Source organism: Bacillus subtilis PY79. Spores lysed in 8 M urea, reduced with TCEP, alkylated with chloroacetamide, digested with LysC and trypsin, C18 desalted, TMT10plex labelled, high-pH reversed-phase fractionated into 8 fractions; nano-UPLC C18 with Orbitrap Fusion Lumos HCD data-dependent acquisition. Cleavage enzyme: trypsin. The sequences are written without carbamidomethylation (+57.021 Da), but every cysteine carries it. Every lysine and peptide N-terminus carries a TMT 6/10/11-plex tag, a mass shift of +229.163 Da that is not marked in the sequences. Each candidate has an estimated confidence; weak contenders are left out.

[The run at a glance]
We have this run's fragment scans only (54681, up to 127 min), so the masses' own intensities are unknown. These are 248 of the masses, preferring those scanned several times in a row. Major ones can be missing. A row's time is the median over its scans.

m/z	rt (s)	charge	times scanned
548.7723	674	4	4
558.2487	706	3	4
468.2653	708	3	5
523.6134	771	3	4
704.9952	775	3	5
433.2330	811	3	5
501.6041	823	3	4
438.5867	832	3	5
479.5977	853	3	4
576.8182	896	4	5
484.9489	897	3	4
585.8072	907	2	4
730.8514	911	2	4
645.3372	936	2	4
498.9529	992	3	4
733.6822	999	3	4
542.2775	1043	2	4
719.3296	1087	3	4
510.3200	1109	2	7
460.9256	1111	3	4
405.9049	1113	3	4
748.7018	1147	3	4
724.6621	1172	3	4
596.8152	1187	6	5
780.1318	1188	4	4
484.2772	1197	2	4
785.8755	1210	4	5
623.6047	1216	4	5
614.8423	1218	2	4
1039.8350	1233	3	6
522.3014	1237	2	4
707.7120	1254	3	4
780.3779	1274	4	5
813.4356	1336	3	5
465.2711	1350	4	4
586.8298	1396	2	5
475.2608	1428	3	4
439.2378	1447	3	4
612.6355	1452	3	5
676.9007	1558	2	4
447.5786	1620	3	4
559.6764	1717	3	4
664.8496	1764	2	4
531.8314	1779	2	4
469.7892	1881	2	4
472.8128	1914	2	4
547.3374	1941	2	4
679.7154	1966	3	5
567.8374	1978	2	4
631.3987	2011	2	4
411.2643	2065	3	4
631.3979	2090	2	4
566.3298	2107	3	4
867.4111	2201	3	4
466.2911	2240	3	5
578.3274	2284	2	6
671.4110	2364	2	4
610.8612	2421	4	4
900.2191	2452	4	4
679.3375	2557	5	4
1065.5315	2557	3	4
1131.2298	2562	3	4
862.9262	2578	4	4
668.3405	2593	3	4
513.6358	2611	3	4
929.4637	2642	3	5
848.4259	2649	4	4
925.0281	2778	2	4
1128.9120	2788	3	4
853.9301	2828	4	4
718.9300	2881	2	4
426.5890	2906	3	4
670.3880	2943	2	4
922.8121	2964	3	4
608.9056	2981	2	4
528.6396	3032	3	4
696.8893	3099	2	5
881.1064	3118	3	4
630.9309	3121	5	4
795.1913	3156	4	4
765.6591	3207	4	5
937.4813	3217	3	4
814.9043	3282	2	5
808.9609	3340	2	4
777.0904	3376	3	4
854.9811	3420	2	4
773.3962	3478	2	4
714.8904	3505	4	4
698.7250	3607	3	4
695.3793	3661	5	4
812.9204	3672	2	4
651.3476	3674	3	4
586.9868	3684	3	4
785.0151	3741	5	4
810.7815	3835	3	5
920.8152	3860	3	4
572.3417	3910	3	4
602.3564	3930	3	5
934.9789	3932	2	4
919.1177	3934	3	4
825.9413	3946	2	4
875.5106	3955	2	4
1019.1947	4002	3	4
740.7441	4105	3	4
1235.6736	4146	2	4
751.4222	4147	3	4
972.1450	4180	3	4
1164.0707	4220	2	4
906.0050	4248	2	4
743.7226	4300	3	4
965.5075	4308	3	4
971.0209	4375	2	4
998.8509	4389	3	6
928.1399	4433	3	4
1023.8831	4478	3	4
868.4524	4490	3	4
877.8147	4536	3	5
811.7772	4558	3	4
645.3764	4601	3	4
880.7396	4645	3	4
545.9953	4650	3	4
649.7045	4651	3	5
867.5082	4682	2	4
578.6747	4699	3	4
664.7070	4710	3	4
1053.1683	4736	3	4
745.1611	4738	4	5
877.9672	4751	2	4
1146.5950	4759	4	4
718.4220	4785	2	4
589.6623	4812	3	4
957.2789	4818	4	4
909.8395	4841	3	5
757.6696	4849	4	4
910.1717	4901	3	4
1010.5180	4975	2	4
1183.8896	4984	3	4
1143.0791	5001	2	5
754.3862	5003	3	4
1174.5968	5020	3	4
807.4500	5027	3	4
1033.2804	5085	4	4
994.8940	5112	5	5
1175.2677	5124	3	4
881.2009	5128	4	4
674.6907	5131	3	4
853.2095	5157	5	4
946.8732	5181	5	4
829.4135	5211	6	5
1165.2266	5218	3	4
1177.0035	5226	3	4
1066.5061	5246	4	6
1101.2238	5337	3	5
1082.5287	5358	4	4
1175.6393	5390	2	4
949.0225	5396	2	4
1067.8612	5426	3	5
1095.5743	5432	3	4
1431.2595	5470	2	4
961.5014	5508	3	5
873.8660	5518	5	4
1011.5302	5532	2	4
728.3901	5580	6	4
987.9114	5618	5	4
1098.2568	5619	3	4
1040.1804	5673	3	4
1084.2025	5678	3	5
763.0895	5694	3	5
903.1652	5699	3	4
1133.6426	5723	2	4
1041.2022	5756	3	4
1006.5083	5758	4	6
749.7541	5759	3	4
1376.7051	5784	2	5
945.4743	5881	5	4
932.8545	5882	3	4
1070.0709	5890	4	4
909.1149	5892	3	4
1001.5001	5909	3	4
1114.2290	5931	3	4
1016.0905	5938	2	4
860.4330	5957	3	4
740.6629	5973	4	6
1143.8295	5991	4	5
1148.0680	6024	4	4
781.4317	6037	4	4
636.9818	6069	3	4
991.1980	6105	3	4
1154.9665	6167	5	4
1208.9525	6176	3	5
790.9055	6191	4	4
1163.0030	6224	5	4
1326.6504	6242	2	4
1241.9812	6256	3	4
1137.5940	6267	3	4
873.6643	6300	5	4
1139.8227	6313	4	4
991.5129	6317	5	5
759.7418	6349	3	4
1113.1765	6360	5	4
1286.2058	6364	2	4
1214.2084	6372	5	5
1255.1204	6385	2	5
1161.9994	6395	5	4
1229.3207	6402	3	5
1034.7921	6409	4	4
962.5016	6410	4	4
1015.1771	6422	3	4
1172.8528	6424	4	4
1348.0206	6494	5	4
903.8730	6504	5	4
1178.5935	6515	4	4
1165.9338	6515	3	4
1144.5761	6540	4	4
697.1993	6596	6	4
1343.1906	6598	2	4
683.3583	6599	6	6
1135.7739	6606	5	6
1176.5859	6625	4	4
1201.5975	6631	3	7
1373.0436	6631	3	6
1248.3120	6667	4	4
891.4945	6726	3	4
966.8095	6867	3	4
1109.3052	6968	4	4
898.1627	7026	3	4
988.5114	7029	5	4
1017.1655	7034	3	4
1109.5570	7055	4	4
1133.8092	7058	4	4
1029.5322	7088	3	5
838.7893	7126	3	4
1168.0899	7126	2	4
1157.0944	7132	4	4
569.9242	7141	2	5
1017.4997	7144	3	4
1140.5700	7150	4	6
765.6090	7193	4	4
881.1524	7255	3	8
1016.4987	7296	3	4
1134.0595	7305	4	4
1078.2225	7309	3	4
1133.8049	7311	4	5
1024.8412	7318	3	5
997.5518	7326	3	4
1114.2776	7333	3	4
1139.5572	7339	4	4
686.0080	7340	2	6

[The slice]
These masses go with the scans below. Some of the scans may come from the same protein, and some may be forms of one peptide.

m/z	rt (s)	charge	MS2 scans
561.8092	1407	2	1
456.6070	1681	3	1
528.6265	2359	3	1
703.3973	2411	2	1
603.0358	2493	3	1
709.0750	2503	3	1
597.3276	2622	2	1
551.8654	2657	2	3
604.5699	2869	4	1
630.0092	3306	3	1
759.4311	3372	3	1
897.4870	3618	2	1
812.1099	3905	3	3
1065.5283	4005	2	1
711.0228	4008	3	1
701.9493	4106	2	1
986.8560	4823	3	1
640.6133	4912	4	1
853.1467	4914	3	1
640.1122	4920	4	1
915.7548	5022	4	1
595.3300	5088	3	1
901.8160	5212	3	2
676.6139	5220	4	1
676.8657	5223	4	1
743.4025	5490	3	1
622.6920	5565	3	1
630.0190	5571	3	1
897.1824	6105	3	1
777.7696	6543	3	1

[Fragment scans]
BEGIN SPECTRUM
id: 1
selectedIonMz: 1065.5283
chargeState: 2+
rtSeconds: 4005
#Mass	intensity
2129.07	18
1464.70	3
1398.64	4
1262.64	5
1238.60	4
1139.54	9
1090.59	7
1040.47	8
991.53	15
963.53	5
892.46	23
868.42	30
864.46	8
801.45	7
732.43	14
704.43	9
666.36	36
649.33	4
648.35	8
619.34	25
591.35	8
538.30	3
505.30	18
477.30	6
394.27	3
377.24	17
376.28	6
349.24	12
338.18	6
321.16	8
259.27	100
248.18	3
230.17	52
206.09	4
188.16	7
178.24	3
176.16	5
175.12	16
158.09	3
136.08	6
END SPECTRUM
Putative IDs:
1. FQNLCVVGDSDQSIYR (secure, 99%)
Source protein: ATP-dependent DNA helicase PcrA (pcrA, O34580)
Identified fragments:
136.08 Imm-Y
158.09 y1-NH3
175.12 y1
230.17 cleaved tag
321.16 y2-NH3
338.18 y2
349.24 a1
377.24 b1
477.30 a2
505.30 b2
538.30 y4
591.35 a3
619.34 b3
648.35 y5-H2O
649.33 y5-NH3
666.36 y5
704.43 a4
732.43 b4
864.46 a5
868.42 y7
892.46 b5
963.53 a6
991.53 b6
1040.47 y9
1090.59 b7
1139.54 y10
1238.60 y11
1262.64 b9
1398.64 y12
1464.70 b11

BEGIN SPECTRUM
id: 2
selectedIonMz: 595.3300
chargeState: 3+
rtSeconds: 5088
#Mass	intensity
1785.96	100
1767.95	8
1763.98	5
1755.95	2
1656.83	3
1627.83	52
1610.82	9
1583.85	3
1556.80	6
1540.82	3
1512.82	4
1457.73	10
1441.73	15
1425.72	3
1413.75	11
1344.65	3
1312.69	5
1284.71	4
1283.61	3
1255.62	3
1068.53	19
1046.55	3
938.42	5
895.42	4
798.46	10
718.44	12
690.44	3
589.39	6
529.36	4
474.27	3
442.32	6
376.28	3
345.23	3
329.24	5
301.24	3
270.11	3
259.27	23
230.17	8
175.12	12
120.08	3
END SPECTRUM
Putative IDs:
1. LSVPGDIAAAVAEADR (probable, 90%)
Source protein: Glutamine--fructose-6-phosphate aminotransferase [isomerizing] (glmS, P0CI73)
Identified fragments:
175.12 y1
230.17 cleaved tag
529.36 b3
798.46 b6
1255.62 y13
1441.73 y15

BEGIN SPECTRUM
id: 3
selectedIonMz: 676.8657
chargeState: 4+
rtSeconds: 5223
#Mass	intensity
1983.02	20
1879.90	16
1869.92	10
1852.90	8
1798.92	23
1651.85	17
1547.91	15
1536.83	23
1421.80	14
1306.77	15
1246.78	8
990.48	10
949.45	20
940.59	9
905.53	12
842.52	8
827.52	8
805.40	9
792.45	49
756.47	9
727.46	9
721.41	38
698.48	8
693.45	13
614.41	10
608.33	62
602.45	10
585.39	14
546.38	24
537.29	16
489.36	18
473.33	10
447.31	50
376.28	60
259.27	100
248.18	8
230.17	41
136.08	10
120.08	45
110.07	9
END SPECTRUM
Putative IDs:
1. GSYAIALFDN[Deamidated]DNRETIFVAK picked at isotope +1 (favoured, 80%)
2. GSYAIALFDNDN[Deamidated]RETIFVAK picked at isotope +1 (outside chance, 10%)
Source protein: Glutamine--fructose-6-phosphate aminotransferase [isomerizing] (glmS, P0CI73)
Identified fragments, taking the likeliest candidate:
120.08 Imm-F
136.08 Imm-Y
230.17 cleaved tag
376.28 y1
447.31 y2
537.29 b3
546.38 y3
608.33 b4
693.45 y4
721.41 b5
792.45 b6
905.53 b7
949.45 b15++
1306.77 y9
1421.80 y10
1536.83 y11
1651.85 y12
1798.92 y13
1879.90 b15-H2O

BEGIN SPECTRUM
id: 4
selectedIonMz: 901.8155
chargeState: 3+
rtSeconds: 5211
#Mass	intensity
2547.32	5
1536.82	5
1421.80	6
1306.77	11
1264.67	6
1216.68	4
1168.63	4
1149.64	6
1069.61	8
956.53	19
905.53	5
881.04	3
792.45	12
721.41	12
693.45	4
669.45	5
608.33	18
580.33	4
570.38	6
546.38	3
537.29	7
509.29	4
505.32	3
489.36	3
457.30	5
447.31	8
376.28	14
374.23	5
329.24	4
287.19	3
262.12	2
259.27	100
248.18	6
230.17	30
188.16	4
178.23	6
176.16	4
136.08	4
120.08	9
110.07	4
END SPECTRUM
Putative IDs:
1. GSYAIALFDN[Deamidated]DNRETIFVAK (probable, 90%)
Source protein: Glutamine--fructose-6-phosphate aminotransferase [isomerizing] (glmS, P0CI73)
Identified fragments:
120.08 Imm-F
136.08 Imm-Y
230.17 cleaved tag
287.19 b1
374.23 b2
376.28 y1
447.31 y2
509.29 a3
537.29 b3
546.38 y3
580.33 a4
608.33 b4
693.45 y4
721.41 b5
792.45 b6
905.53 b7
1306.77 y9
1421.80 y10
1536.82 y11

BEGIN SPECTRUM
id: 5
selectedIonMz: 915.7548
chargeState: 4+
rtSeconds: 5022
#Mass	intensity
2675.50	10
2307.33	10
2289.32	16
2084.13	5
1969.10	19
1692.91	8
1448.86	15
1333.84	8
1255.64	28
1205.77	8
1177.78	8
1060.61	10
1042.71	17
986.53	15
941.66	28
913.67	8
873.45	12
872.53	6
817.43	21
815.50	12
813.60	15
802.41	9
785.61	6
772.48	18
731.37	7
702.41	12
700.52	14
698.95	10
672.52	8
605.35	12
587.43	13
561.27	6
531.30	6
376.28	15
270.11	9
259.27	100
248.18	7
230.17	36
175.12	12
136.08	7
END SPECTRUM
Putative IDs:
1. KIIQTYQDENGKLSVPGDIAAAVAEADR (probable, 90%)
Source protein: Glutamine--fructose-6-phosphate aminotransferase [isomerizing] (glmS, P0CI73)
Identified fragments:
136.08 Imm-Y
175.12 y1
230.17 cleaved tag
270.11 int(PGD)
561.27 y5
587.43 b1
672.52 a2
700.52 b2
731.37 y7
785.61 a3
802.41 y8
813.60 b3
873.45 y9
941.66 b4
986.53 y10
1042.71 b5
1177.78 a6
1205.77 b6
1255.64 y13
1333.84 b7
1448.86 b8
1969.10 y18
2289.32 b14-NH3

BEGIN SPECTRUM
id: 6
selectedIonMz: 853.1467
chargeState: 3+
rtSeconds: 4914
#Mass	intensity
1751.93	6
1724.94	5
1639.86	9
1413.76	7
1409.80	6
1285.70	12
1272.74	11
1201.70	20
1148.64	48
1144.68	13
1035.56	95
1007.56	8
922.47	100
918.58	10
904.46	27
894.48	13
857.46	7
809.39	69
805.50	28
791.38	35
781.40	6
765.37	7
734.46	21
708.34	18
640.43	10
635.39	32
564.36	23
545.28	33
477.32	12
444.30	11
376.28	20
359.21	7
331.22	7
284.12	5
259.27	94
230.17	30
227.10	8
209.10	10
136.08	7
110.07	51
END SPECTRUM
Putative IDs:
1. EADYTLLLHAGPEIAVASTK (secure, 99%)
Source protein: Glutamine--fructose-6-phosphate aminotransferase [isomerizing] (glmS, P0CI73)
Identified fragments:
110.07 Imm-H
136.08 Imm-Y
209.10 int(HA)
227.10 int(PE)
230.17 cleaved tag
284.12 int(GPE)
331.22 a1
359.21 b1
376.28 y1
477.32 y2
545.28 b3
564.36 y3
635.39 y4
708.34 b4
734.46 y5
781.40 a5
791.38 b5-H2O
805.50 y6
809.39 b5
894.48 a6
904.46 b6-H2O
918.58 y7
922.47 b6
1007.56 a7
1035.56 b7
1144.68 y9
1148.64 b8
1201.70 y10
1272.74 y11
1285.70 b9
1409.80 y12
1413.76 b11
1639.86 b13

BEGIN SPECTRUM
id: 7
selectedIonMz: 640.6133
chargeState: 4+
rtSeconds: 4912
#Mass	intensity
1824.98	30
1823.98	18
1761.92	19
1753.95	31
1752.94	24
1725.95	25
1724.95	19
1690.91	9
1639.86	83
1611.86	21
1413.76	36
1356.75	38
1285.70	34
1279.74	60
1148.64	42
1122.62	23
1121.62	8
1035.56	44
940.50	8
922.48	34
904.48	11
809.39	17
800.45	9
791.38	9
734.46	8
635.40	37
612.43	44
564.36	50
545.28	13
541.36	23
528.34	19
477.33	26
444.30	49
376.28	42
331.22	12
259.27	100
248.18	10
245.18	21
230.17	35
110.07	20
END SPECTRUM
Putative IDs:
1. EADYTLLLHAGPEIAVASTK picked at isotope +2 (secure, 99%)
Source protein: Glutamine--fructose-6-phosphate aminotransferase [isomerizing] (glmS, P0CI73)
Identified fragments:
110.07 Imm-H
230.17 cleaved tag
331.22 a1
376.28 y1
477.33 y2
545.28 b3
564.36 y3
635.40 y4
734.46 y5
791.38 b5-H2O
809.39 b5
922.48 b6
1035.56 b7
1148.64 b8
1285.70 b9
1356.75 b10
1413.76 b11
1611.86 a13
1639.86 b13
1724.95 a14
1725.95 a14 isotope
1752.94 b14
1753.95 b14 isotope
1823.98 b15
1824.98 b15 isotope

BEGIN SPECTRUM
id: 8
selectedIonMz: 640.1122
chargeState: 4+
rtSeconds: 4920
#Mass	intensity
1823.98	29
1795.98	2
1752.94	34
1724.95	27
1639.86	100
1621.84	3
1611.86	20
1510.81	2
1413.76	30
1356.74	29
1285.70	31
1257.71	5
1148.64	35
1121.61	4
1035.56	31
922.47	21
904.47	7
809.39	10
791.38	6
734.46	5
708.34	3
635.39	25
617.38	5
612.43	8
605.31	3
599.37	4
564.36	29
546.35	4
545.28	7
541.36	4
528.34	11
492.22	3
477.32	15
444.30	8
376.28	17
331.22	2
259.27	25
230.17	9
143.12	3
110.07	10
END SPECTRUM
Same neutral mass as scan 6, in a different charge state and at about the same time. The peaks in common include scan 6's b9, b11, b13, y1, y2, y3, y4 and y5.
Putative IDs:
1. EADYTLLLHAGPEIAVASTK (secure, 99%)
Source protein: Glutamine--fructose-6-phosphate aminotransferase [isomerizing] (glmS, P0CI73)
Identified fragments:
110.07 Imm-H
230.17 cleaved tag
331.22 a1
376.28 y1
477.32 y2
545.28 b3
546.35 y3-H2O
564.36 y3
617.38 y4-H2O
635.39 y4
708.34 b4
734.46 y5
791.38 b5-H2O
809.39 b5
904.47 b6-H2O
922.47 b6
1035.56 b7
1148.64 b8
1257.71 a9
1285.70 b9
1356.74 b10
1413.76 b11
1510.81 b12
1611.86 a13
1621.84 b13-H2O
1639.86 b13
1724.95 a14
1752.94 b14
1795.98 a15
1823.98 b15

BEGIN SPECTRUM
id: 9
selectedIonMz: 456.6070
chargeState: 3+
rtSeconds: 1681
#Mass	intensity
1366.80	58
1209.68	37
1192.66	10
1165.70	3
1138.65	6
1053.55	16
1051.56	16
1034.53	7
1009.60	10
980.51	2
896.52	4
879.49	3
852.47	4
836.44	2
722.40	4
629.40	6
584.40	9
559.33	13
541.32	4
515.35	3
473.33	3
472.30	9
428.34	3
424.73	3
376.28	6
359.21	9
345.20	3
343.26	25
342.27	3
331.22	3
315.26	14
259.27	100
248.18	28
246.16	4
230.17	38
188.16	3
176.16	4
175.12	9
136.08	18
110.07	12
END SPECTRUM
Putative IDs:
1. ELSYNKR (secure, 99%)
Source protein: Uncharacterized protein YxcD (yxcD, P46334)
Identified fragments:
136.08 Imm-Y
175.12 y1
230.17 cleaved tag
331.22 a1
359.21 b1
472.30 b2
515.35 y2-NH3
541.32 b3-H2O
559.33 b3
629.40 y3-NH3
722.40 b4
836.44 b5
879.49 y5-NH3
896.52 y5
1009.60 y6

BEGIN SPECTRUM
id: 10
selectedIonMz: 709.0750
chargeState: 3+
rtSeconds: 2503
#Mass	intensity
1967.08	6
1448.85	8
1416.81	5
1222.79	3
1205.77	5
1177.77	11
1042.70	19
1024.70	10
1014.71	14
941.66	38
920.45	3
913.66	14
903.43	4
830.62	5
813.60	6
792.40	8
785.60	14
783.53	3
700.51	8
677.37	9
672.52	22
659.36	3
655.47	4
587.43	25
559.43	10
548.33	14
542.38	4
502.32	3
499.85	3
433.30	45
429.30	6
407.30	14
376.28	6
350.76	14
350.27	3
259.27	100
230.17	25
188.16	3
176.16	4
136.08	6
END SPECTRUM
Relative to scan 5, the neutral mass is about 1534.79 Da lighter. Recurring here: that scan's b1, b2, b3, b4, b5, b6 and b8.
Putative IDs:
1. KIIQTYQDEN[Deamidated]GK (secure, 99%)
Source protein: Glutamine--fructose-6-phosphate aminotransferase [isomerizing] (glmS, P0CI73)
Identified fragments:
136.08 Imm-Y
230.17 cleaved tag
350.76 b2++
376.28 y1
407.30 b3++
433.30 y2
548.33 y3
559.43 a1
587.43 b1
659.36 y4-H2O
672.52 a2
677.37 y4
700.51 b2
785.60 a3
792.40 y5
813.60 b3
903.43 y6-NH3
913.66 a4
920.45 y6
941.66 b4
1014.71 a5
1024.70 b5-H2O
1042.70 b5
1177.77 a6
1205.77 b6
1448.85 b8

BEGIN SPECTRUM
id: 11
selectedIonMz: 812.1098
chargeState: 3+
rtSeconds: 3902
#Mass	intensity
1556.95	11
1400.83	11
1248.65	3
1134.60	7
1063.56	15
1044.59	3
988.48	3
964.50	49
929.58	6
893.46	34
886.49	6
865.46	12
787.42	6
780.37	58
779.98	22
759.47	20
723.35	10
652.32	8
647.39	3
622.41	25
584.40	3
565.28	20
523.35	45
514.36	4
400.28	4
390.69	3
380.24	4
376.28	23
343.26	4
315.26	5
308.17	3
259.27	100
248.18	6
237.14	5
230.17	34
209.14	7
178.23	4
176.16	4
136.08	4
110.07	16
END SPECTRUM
Putative IDs:
1. GYDSAGIAVANEQGIHVFK (secure, 99%)
Source protein: Glutamine--fructose-6-phosphate aminotransferase [isomerizing] (glmS, P0CI73)
Identified fragments:
110.07 Imm-H
136.08 Imm-Y
209.14 int(HV-CO)
230.17 cleaved tag
237.14 int(HV)
308.17 int(GIH)
376.28 y1
380.24 y4++
523.35 y2
565.28 b3
622.41 y3
652.32 b4
723.35 b5
759.47 y4
780.37 b6
865.46 a7
893.46 b7
929.58 y6
964.50 b8
1063.56 b9
1134.60 b10
1248.65 b11

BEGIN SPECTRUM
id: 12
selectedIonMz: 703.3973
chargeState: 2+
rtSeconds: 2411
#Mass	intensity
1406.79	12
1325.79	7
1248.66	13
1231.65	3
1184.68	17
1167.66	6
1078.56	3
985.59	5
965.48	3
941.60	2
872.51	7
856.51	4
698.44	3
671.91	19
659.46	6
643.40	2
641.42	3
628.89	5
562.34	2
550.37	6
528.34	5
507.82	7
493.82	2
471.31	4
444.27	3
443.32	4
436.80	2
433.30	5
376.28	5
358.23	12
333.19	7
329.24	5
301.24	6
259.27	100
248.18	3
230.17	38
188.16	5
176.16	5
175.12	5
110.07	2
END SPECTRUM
Putative IDs:
1. VIGSGTTLDSAR (probable, 90%)
Source protein: L-lactate dehydrogenase (ldh, P13714)
Identified fragments:
175.12 y1
230.17 cleaved tag
301.24 a1
329.24 b1
333.19 y3
643.40 b5
Likely interfering peptide: QIGLGM[Oxidation]EGK, charge 2, m/z 703.91; its peaks: y1 376.28, y2 433.30, b2 471.31, b3 528.34, y3 562.34, b4 641.42, b5 698.44

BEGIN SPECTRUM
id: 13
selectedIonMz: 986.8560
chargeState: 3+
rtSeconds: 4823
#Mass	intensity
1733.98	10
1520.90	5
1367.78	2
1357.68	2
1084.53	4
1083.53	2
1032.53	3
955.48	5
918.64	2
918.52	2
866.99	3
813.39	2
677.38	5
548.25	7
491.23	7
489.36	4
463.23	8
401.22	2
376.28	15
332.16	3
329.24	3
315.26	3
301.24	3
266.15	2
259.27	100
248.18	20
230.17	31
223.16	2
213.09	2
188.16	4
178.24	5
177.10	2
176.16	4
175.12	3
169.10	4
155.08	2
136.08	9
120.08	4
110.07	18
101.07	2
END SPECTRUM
Putative IDs:
1. VAGGYYDQVVSDVYADYQ[Deamidated]KK picked at isotope +2 (uncertain, 45%)
2. VAGGYYDQVVSDVYADYQKK picked at isotope +3 (outside chance, 25%)
3. VAGGYYDQ[Deamidated]VVSDVYADYQKK picked at isotope +2 (outside chance, 10%)
Source protein: ATP-dependent DNA helicase PcrA (pcrA, O34580), if the peptide is right
Identified fragments, taking the likeliest candidate:
101.07 Imm-Q
136.08 Imm-Y
230.17 cleaved tag
301.24 a1
329.24 b1
376.28 y1
677.38 b5
955.48 b7
1083.53 b8
1084.53 b8 isotope

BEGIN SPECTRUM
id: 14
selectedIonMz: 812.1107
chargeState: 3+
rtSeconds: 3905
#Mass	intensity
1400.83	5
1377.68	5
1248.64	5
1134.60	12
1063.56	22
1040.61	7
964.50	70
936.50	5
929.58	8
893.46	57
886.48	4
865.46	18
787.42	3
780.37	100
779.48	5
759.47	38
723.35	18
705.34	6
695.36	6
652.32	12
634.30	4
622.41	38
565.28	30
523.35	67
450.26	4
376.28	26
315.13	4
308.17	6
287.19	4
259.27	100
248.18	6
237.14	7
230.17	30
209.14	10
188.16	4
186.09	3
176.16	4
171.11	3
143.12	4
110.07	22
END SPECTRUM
Same precursor as scan 11 and at about the same time. The peaks in common include scan 11's b9, b10, b11, y1, y2, y3, y4 and y6.
Putative IDs:
1. GYDSAGIAVANEQGIHVFK (secure, 99%)
Source protein: Glutamine--fructose-6-phosphate aminotransferase [isomerizing] (glmS, P0CI73)
Identified fragments:
110.07 Imm-H
143.12 int(GI-CO)
171.11 int(GI)
186.09 int(AN)
209.14 int(HV-CO)
230.17 cleaved tag
237.14 int(HV)
287.19 b1
308.17 int(GIH)
315.13 int(ANE)
376.28 y1
450.26 b2
523.35 y2
565.28 b3
622.41 y3
634.30 b4-H2O
652.32 b4
695.36 a5
705.34 b5-H2O
723.35 b5
759.47 y4
780.37 b6
865.46 a7
893.46 b7
929.58 y6
936.50 a8
964.50 b8
1040.61 y7-NH3
1063.56 b9
1134.60 b10
1248.64 b11
1377.68 b12

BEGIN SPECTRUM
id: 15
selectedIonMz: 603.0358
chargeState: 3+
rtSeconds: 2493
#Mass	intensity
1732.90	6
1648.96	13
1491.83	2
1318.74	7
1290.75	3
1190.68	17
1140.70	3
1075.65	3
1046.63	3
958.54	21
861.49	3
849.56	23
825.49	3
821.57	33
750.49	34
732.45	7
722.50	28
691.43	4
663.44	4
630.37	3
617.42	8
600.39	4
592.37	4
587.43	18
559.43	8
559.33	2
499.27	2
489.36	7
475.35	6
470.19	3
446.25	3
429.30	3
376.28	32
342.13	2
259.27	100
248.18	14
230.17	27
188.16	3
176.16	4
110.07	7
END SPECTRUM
Putative IDs:
1. KYVPEDQIK (secure, 99%)
Source protein: Amicoumacin kinase (amiN, O34640)
Identified fragments:
230.17 cleaved tag
342.13 int(PED)
376.28 y1
470.19 int(PEDQ)
489.36 y2
559.43 a1
587.43 b1
600.39 y3-NH3
617.42 y3
722.50 a2
732.45 y4
750.49 b2
821.57 a3
849.56 b3
861.49 y5
958.54 y6
1075.65 b5
1190.68 b6
1290.75 a7
1318.74 b7

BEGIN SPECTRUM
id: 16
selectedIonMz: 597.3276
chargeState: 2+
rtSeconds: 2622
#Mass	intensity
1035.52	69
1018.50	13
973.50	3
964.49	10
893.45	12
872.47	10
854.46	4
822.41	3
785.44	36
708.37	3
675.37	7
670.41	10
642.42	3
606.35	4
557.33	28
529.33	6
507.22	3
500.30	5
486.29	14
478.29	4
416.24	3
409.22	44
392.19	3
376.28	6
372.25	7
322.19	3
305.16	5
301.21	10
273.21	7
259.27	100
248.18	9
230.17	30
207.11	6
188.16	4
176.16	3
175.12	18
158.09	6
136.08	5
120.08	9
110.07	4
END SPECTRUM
Putative IDs:
1. AANALDSFR (secure, 99%)
Source protein: ATP-dependent DNA helicase PcrA (pcrA, O34580)
Identified fragments:
120.08 Imm-F
158.09 y1-NH3
175.12 y1
230.17 cleaved tag
273.21 a1
301.21 b1
305.16 y2-NH3
322.19 y2
372.25 b2
392.19 y3-NH3
409.22 y3
486.29 b3
507.22 y4-NH3
529.33 a4
557.33 b4
642.42 a5
670.41 b5
708.37 y6
785.44 b6
822.41 y7
854.46 b7-H2O
872.47 b7
893.45 y8

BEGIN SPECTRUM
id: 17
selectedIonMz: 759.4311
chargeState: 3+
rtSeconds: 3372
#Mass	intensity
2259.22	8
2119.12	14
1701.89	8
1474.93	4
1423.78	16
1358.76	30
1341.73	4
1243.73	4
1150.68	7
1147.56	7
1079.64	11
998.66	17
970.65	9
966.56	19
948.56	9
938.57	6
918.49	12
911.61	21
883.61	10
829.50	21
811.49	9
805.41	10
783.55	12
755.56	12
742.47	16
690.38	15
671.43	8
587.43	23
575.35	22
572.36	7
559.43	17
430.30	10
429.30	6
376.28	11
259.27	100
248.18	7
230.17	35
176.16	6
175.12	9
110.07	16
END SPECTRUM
Putative IDs:
1. KPVQSM[Oxidation]NVIDDSIISR (favoured, 75%)
Identified fragments:
175.12 y1
230.17 cleaved tag
559.43 a1
575.35 y5
587.43 b1
690.38 y6
755.56 a3
783.55 b3
805.41 y7
883.61 a4
911.61 b4
918.49 y8

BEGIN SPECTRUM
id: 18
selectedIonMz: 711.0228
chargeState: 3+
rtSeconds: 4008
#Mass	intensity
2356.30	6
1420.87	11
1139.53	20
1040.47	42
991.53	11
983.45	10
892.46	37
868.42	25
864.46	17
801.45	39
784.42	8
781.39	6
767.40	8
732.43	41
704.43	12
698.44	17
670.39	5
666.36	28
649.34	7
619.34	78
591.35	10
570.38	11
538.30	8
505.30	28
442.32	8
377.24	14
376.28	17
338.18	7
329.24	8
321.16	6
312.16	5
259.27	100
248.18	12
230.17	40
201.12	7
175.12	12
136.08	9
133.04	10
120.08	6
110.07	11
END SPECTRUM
Putative IDs:
1. FQNLCVVGDSDQSIYR picked at isotope +1 (secure, 99%)
Source protein: ATP-dependent DNA helicase PcrA (pcrA, O34580)
Identified fragments:
120.08 Imm-F
133.04 Imm-C(cam)
136.08 Imm-Y
175.12 y1
201.12 int(SI)
230.17 cleaved tag
321.16 y2-NH3
338.18 y2
377.24 b1
505.30 b2
538.30 y4
591.35 a3
619.34 b3
649.34 y5-NH3
666.36 y5
704.43 a4
732.43 b4
781.39 y6
864.46 a5
868.42 y7
892.46 b5
983.45 y8
991.53 b6
1040.47 y9
1139.53 y10

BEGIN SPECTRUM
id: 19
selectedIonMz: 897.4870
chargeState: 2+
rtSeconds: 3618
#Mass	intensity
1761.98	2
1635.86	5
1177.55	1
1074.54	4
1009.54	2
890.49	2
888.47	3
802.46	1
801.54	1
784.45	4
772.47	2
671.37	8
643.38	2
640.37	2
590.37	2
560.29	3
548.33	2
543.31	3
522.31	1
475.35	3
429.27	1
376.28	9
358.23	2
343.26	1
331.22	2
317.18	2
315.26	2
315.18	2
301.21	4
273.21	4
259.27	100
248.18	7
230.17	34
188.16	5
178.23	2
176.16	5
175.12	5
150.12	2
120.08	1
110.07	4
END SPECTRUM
Putative IDs:
1. AGANQIIGTSEFISR picked at isotope +1 (probable, 90%)
Source protein: Putative potassium channel protein YugO (yugO, Q795M8)
Identified fragments:
120.08 Imm-F
175.12 y1
230.17 cleaved tag
273.21 a1
301.21 b1
358.23 b2
429.27 b3
522.31 y4
543.31 b4
643.38 a5
671.37 b5
784.45 b6
1009.54 y9

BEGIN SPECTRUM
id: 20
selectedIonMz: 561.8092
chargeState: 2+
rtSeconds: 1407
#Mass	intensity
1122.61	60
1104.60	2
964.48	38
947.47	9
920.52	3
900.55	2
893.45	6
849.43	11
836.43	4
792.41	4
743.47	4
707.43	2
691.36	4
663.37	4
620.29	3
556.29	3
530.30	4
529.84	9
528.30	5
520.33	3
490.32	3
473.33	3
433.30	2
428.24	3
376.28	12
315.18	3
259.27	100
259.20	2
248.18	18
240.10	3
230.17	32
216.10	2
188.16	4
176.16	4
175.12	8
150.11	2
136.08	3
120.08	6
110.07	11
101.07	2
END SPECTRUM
Putative IDs:
1. GPGSYTGVR (probable, 90%)
Source protein: tRNA threonylcarbamoyladenosine biosynthesis protein TsaB (tsaB, O05516)
Identified fragments:
136.08 Imm-Y
175.12 y1
230.17 cleaved tag
259.20 a1
528.30 b4
663.37 a5
691.36 b5
792.41 b6
836.43 y8
849.43 b7
1122.61 p

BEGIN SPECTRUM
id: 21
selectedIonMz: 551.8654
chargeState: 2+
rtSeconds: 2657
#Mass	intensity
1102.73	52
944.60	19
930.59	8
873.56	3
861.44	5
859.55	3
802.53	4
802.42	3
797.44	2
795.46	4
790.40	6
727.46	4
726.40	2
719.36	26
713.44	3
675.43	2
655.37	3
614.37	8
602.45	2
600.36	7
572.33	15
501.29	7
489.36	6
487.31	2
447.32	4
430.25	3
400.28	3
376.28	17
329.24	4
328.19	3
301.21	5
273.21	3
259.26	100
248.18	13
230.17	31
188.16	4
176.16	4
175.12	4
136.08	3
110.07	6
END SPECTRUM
Putative IDs: not identified

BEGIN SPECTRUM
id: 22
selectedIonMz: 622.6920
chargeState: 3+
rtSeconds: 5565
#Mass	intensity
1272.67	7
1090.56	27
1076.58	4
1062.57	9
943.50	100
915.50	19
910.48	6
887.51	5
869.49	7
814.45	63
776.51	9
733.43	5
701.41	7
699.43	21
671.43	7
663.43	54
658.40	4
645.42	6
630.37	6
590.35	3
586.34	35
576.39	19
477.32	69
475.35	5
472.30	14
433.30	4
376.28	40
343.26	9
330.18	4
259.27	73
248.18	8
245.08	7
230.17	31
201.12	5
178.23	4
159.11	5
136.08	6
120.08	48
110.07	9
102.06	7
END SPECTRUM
Putative IDs:
1. LENIDEFLSVTK (secure, 99%)
Source protein: ATP-dependent DNA helicase PcrA (pcrA, O34580)
Identified fragments:
102.06 Imm-E
120.08 Imm-F
201.12 int(LS)
230.17 cleaved tag
245.08 int(DE)
343.26 b1
376.28 y1
472.30 b2
477.32 y2
576.39 y3
586.34 b3
645.42 y4-H2O
663.43 y4
671.43 a4
699.43 b4
776.51 y5
814.45 b5
915.50 a6
943.50 b6
1062.57 a7
1090.56 b7
1272.67 b9-H2O

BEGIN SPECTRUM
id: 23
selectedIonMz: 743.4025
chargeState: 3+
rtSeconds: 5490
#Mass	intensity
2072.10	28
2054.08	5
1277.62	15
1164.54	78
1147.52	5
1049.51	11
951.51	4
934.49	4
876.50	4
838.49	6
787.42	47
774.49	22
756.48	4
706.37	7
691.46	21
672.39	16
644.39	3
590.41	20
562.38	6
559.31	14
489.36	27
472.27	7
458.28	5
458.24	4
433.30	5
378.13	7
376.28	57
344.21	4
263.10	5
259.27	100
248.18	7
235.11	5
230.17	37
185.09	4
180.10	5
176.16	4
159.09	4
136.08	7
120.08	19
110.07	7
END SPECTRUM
Putative IDs:
1. NQSLDFDDLIM[Oxidation]TTIK (secure, 99%)
Source protein: ATP-dependent DNA helicase PcrA (pcrA, O34580)
Identified fragments:
120.08 Imm-F
230.17 cleaved tag
235.11 int(DF-CO)
263.10 int(DF)
344.21 b1
376.28 y1
378.13 int(DFD)
472.27 b2
489.36 y2
559.31 b3
590.41 y3
644.39 a4
672.39 b4
691.46 y4
774.49 y5-CH4SO
787.42 b5
838.49 y5
934.49 b6
1049.51 b7
1147.52 b8-NH3
1164.54 b8
1277.62 b9

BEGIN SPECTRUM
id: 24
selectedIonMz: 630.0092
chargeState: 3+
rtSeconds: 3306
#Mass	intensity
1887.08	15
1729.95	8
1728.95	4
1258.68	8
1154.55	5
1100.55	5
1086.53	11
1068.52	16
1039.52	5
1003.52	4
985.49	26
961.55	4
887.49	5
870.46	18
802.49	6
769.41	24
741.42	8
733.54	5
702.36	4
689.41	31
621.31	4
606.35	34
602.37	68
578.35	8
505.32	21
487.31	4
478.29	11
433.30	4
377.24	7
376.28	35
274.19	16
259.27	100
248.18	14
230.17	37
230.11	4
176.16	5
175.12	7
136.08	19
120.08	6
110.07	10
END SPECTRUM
Putative IDs:
1. MGRFMSFISPEK (probable, 90%)
Source protein: Surfactin biosynthesis protein (sfp, A0A0A7EA38)
Identified fragments:
120.08 Imm-F
230.17 cleaved tag
376.28 y1
487.31 y2-H2O
505.32 y2
602.37 y3
689.41 y4
802.49 y5

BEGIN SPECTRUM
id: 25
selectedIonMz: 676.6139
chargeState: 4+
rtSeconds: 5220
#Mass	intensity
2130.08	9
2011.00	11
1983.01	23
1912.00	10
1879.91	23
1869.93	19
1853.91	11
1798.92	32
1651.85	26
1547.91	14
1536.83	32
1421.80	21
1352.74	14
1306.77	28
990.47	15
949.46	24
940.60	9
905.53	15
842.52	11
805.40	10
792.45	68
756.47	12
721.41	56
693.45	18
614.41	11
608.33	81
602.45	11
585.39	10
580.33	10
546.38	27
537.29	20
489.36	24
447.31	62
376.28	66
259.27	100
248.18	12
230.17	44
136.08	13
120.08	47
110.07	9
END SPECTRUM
Same neutral mass as scan 4, at another charge and at about the same time. The peaks in common include scan 4's b7, y1, y2, y3, y4, y9, y10 and y11.
Putative IDs:
1. GSYAIALFDN[Deamidated]DNRETIFVAK (probable, 85%)
2. GSYAIALFDNDN[Deamidated]RETIFVAK (outside chance, 10%)
Source protein: Glutamine--fructose-6-phosphate aminotransferase [isomerizing] (glmS, P0CI73)
Identified fragments, taking the likeliest candidate:
120.08 Imm-F
136.08 Imm-Y
230.17 cleaved tag
376.28 y1
447.31 y2
537.29 b3
546.38 y3
580.33 a4
608.33 b4
693.45 y4
721.41 b5
792.45 b6
905.53 b7
949.46 b15++
1306.77 y9
1421.80 y10
1536.83 y11
1651.85 y12
1798.92 y13
1879.91 b15-H2O
1912.00 y14
1983.01 a16
2011.00 b16

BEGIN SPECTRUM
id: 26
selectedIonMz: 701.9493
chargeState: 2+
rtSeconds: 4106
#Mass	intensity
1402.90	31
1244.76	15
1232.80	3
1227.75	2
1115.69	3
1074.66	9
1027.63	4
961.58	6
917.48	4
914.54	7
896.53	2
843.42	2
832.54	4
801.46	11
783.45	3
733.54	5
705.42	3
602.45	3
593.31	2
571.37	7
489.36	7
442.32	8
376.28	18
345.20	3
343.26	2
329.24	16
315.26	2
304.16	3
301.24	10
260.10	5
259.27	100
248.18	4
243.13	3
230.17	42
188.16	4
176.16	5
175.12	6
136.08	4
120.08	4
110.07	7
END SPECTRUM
Putative IDs:
1. VIEETLLK (secure, 99%)
Source protein: ATP-dependent DNA helicase PcrA (pcrA, O34580)
Identified fragments:
230.17 cleaved tag
301.24 a1
329.24 b1
376.28 y1
442.32 b2
489.36 y2
571.37 b3
602.45 y3
783.45 b5-H2O
801.46 b5
832.54 y5
896.53 b6-H2O
914.54 b6
961.58 y6
1027.63 b7
1074.66 y7
1402.90 p

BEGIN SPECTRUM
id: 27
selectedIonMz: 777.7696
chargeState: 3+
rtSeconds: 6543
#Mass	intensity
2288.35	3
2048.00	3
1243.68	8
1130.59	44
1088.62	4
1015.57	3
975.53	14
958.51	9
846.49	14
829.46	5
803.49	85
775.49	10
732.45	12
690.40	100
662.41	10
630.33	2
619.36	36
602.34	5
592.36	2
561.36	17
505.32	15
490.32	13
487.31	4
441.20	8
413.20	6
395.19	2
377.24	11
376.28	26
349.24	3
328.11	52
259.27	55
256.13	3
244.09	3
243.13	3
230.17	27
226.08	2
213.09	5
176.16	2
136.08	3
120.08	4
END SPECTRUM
Putative IDs:
1. FIAEIPDDLLENLNEK (secure, 99%)
Source protein: ATP-dependent DNA helicase PcrA (pcrA, O34580)
Identified fragments:
120.08 Imm-F
213.09 int(PD)
226.08 int(EN-H2O)
230.17 cleaved tag
243.13 int(EI)
244.09 int(EN)
328.11 int(PDD)
349.24 a1
376.28 y1
377.24 b1
441.20 int(IPDD)
487.31 y2-H2O
490.32 b2
505.32 y2
561.36 b3
602.34 y3-NH3
619.36 y3
662.41 a4
690.40 b4
732.45 y4
775.49 a5
803.49 b5
829.46 y5-NH3
846.49 y5
958.51 y6-NH3
975.53 y6
1015.57 b7
1088.62 y7
1130.59 b8
1243.68 b9

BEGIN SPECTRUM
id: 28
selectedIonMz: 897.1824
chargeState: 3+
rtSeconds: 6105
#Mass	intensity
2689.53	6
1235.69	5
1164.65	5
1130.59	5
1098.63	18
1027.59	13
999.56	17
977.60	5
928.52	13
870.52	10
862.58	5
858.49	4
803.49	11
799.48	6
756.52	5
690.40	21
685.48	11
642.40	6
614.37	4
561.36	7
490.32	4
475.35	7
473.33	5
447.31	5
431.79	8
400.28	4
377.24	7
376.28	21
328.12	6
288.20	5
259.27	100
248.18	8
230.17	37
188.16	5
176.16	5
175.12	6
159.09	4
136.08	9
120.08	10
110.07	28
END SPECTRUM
Against scan 27, the neutral mass is about 358.24 Da heavier. Recurring here: that scan's b1, b2, b3, b4, b5, b8 and y1. Shifted by that mass: that scan's y3 to 977.60 (y4 here).
Putative IDs:
1. FIAEIPDDLLENLN[Deamidated]EKK (secure, 98%)
Source protein: ATP-dependent DNA helicase PcrA (pcrA, O34580)
Identified fragments:
120.08 Imm-F
230.17 cleaved tag
328.12 int(PDD)
376.28 y1
377.24 b1
431.79 y3++
490.32 b2
561.36 b3
690.40 b4
803.49 b5
862.58 y3
977.60 y4
1130.59 b8
2689.53 p

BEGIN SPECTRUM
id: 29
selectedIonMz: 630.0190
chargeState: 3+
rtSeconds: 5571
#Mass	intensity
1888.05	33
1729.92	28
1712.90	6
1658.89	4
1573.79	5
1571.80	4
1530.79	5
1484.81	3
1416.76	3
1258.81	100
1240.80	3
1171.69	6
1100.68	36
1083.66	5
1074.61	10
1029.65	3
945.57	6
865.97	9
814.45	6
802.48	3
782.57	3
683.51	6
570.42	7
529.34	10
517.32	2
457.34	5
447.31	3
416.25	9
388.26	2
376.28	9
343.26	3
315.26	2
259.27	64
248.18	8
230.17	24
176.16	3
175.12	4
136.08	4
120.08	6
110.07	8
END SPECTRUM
Putative IDs: not identified

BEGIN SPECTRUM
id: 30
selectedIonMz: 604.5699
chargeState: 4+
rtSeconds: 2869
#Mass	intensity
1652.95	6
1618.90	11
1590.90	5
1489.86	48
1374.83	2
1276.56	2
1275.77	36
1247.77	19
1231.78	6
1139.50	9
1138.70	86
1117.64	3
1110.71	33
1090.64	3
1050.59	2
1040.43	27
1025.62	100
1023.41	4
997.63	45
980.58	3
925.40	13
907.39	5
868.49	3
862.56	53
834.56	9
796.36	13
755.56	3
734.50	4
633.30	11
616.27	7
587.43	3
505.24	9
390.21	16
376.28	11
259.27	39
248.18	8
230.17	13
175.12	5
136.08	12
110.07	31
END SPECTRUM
Putative IDs:
1. KFQYIHVDEYQDTNR picked at isotope +1 (secure, 99%)
Source protein: ATP-dependent DNA helicase PcrA (pcrA, O34580)
Identified fragments:
110.07 Imm-H
136.08 Imm-Y
175.12 y1
230.17 cleaved tag
390.21 y3
505.24 y4
587.43 b1
616.27 y5-NH3
633.30 y5
734.50 b2
796.36 y6
834.56 a3
862.56 b3
907.39 y7-H2O
925.40 y7
997.63 a4
1023.41 y8-NH3
1025.62 b4
1040.43 y8
1110.71 a5
1138.70 b5
1139.50 y9
1247.77 a6
1275.77 b6
1276.56 y10
1374.83 b7
1489.86 b8
1590.90 a9
1618.90 b9

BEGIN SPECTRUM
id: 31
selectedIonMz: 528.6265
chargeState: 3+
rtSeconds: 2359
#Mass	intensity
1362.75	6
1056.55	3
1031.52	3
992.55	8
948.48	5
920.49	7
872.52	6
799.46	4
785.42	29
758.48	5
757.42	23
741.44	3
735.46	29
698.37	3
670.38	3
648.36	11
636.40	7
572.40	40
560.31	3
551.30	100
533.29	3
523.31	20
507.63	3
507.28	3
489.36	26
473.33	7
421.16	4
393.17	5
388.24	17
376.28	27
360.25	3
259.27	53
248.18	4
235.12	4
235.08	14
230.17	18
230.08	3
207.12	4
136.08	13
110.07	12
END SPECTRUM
Putative IDs:
1. GTYPHYM[Oxidation]LK (secure, 99%)
Source protein: Glutamine--fructose-6-phosphate aminotransferase [isomerizing] (glmS, P0CI73)
Identified fragments:
110.07 Imm-H
136.08 Imm-Y
207.12 int(PH-CO)
230.17 cleaved tag
235.12 int(PH)
360.25 a2
376.28 y1
388.24 b2
489.36 y2
523.31 a3
533.29 b3-H2O
551.30 b3
572.40 y3-CH4SO
636.40 y3
648.36 b4
735.46 y4-CH4SO
757.42 a5
785.42 b5
799.46 y4
872.52 y5-CH4SO
920.49 a6
948.48 b6
1031.52 b7-CH4SO

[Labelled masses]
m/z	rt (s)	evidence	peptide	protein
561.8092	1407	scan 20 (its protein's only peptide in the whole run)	GPGSYTGVR	tsaB (rests on one peptide)
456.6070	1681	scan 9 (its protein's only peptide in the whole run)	ELSYNKR	yxcD (rests on one peptide)
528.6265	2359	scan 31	GTYPHYM[Oxidation]LK	glmS
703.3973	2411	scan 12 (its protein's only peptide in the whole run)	VIGSGTTLDSAR	ldh (rests on one peptide)
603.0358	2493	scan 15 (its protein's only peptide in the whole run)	KYVPEDQIK	amiN (rests on one peptide)
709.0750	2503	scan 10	KIIQTYQDEN[Deamidated]GK	glmS
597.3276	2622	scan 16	AANALDSFR	pcrA
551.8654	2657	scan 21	unassigned	-
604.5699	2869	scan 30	KFQYIHVDEYQDTNR picked at isotope +1	pcrA
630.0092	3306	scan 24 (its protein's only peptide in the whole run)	MGRFMSFISPEK	sfp (rests on one peptide)
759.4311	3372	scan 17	KPVQSM[Oxidation]NVIDDSIISR (uncertain)	-
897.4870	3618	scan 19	AGANQIIGTSEFISR picked at isotope +1	yugO
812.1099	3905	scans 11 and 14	GYDSAGIAVANEQGIHVFK	glmS
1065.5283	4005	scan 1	FQNLCVVGDSDQSIYR	pcrA
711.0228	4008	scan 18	FQNLCVVGDSDQSIYR picked at isotope +1	pcrA
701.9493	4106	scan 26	VIEETLLK	pcrA
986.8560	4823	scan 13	VAGGYYDQVVSDVYADYQ[Deamidated]KK picked at isotope +2 (only a guess)	pcrA, if the peptide is right
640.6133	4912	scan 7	EADYTLLLHAGPEIAVASTK picked at isotope +2	glmS
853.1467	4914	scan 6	EADYTLLLHAGPEIAVASTK	glmS
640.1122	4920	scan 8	EADYTLLLHAGPEIAVASTK	glmS
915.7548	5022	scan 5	KIIQTYQDENGKLSVPGDIAAAVAEADR	glmS
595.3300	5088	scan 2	LSVPGDIAAAVAEADR	glmS
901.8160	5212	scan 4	GSYAIALFDN[Deamidated]DNRETIFVAK	glmS
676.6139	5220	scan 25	GSYAIALFDN[Deamidated]DNRETIFVAK (site uncertain)	glmS
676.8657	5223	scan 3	GSYAIALFDN[Deamidated]DNRETIFVAK picked at isotope +1 (uncertain)	glmS
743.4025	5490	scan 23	NQSLDFDDLIM[Oxidation]TTIK	pcrA
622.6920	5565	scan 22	LENIDEFLSVTK	pcrA
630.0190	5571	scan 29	unassigned	-
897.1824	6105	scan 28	FIAEIPDDLLENLN[Deamidated]EKK	pcrA
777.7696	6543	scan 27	FIAEIPDDLLENLNEK	pcrA

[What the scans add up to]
- Scans 1, 16, 18, 22, 23, 26, 27, 28 and 30: 8 peptides of ATP-dependent DNA helicase PcrA (pcrA, O34580). These scans cover residues 187-201, 216-230, 243-258, 366-373, 457-465, 509-520 and 638-654 of its 739 residues. Scan 13 may belong here too.
- Scans 2, 3, 4, 5, 6, 7, 8, 10, 11, 14, 25 and 31: 7 peptides of Glutamine--fructose-6-phosphate aminotransferase [isomerizing] (glmS, P0CI73). These scans cover residues 28-46, 154-173, 246-254, 265-292 and 381-400 of its 600 residues.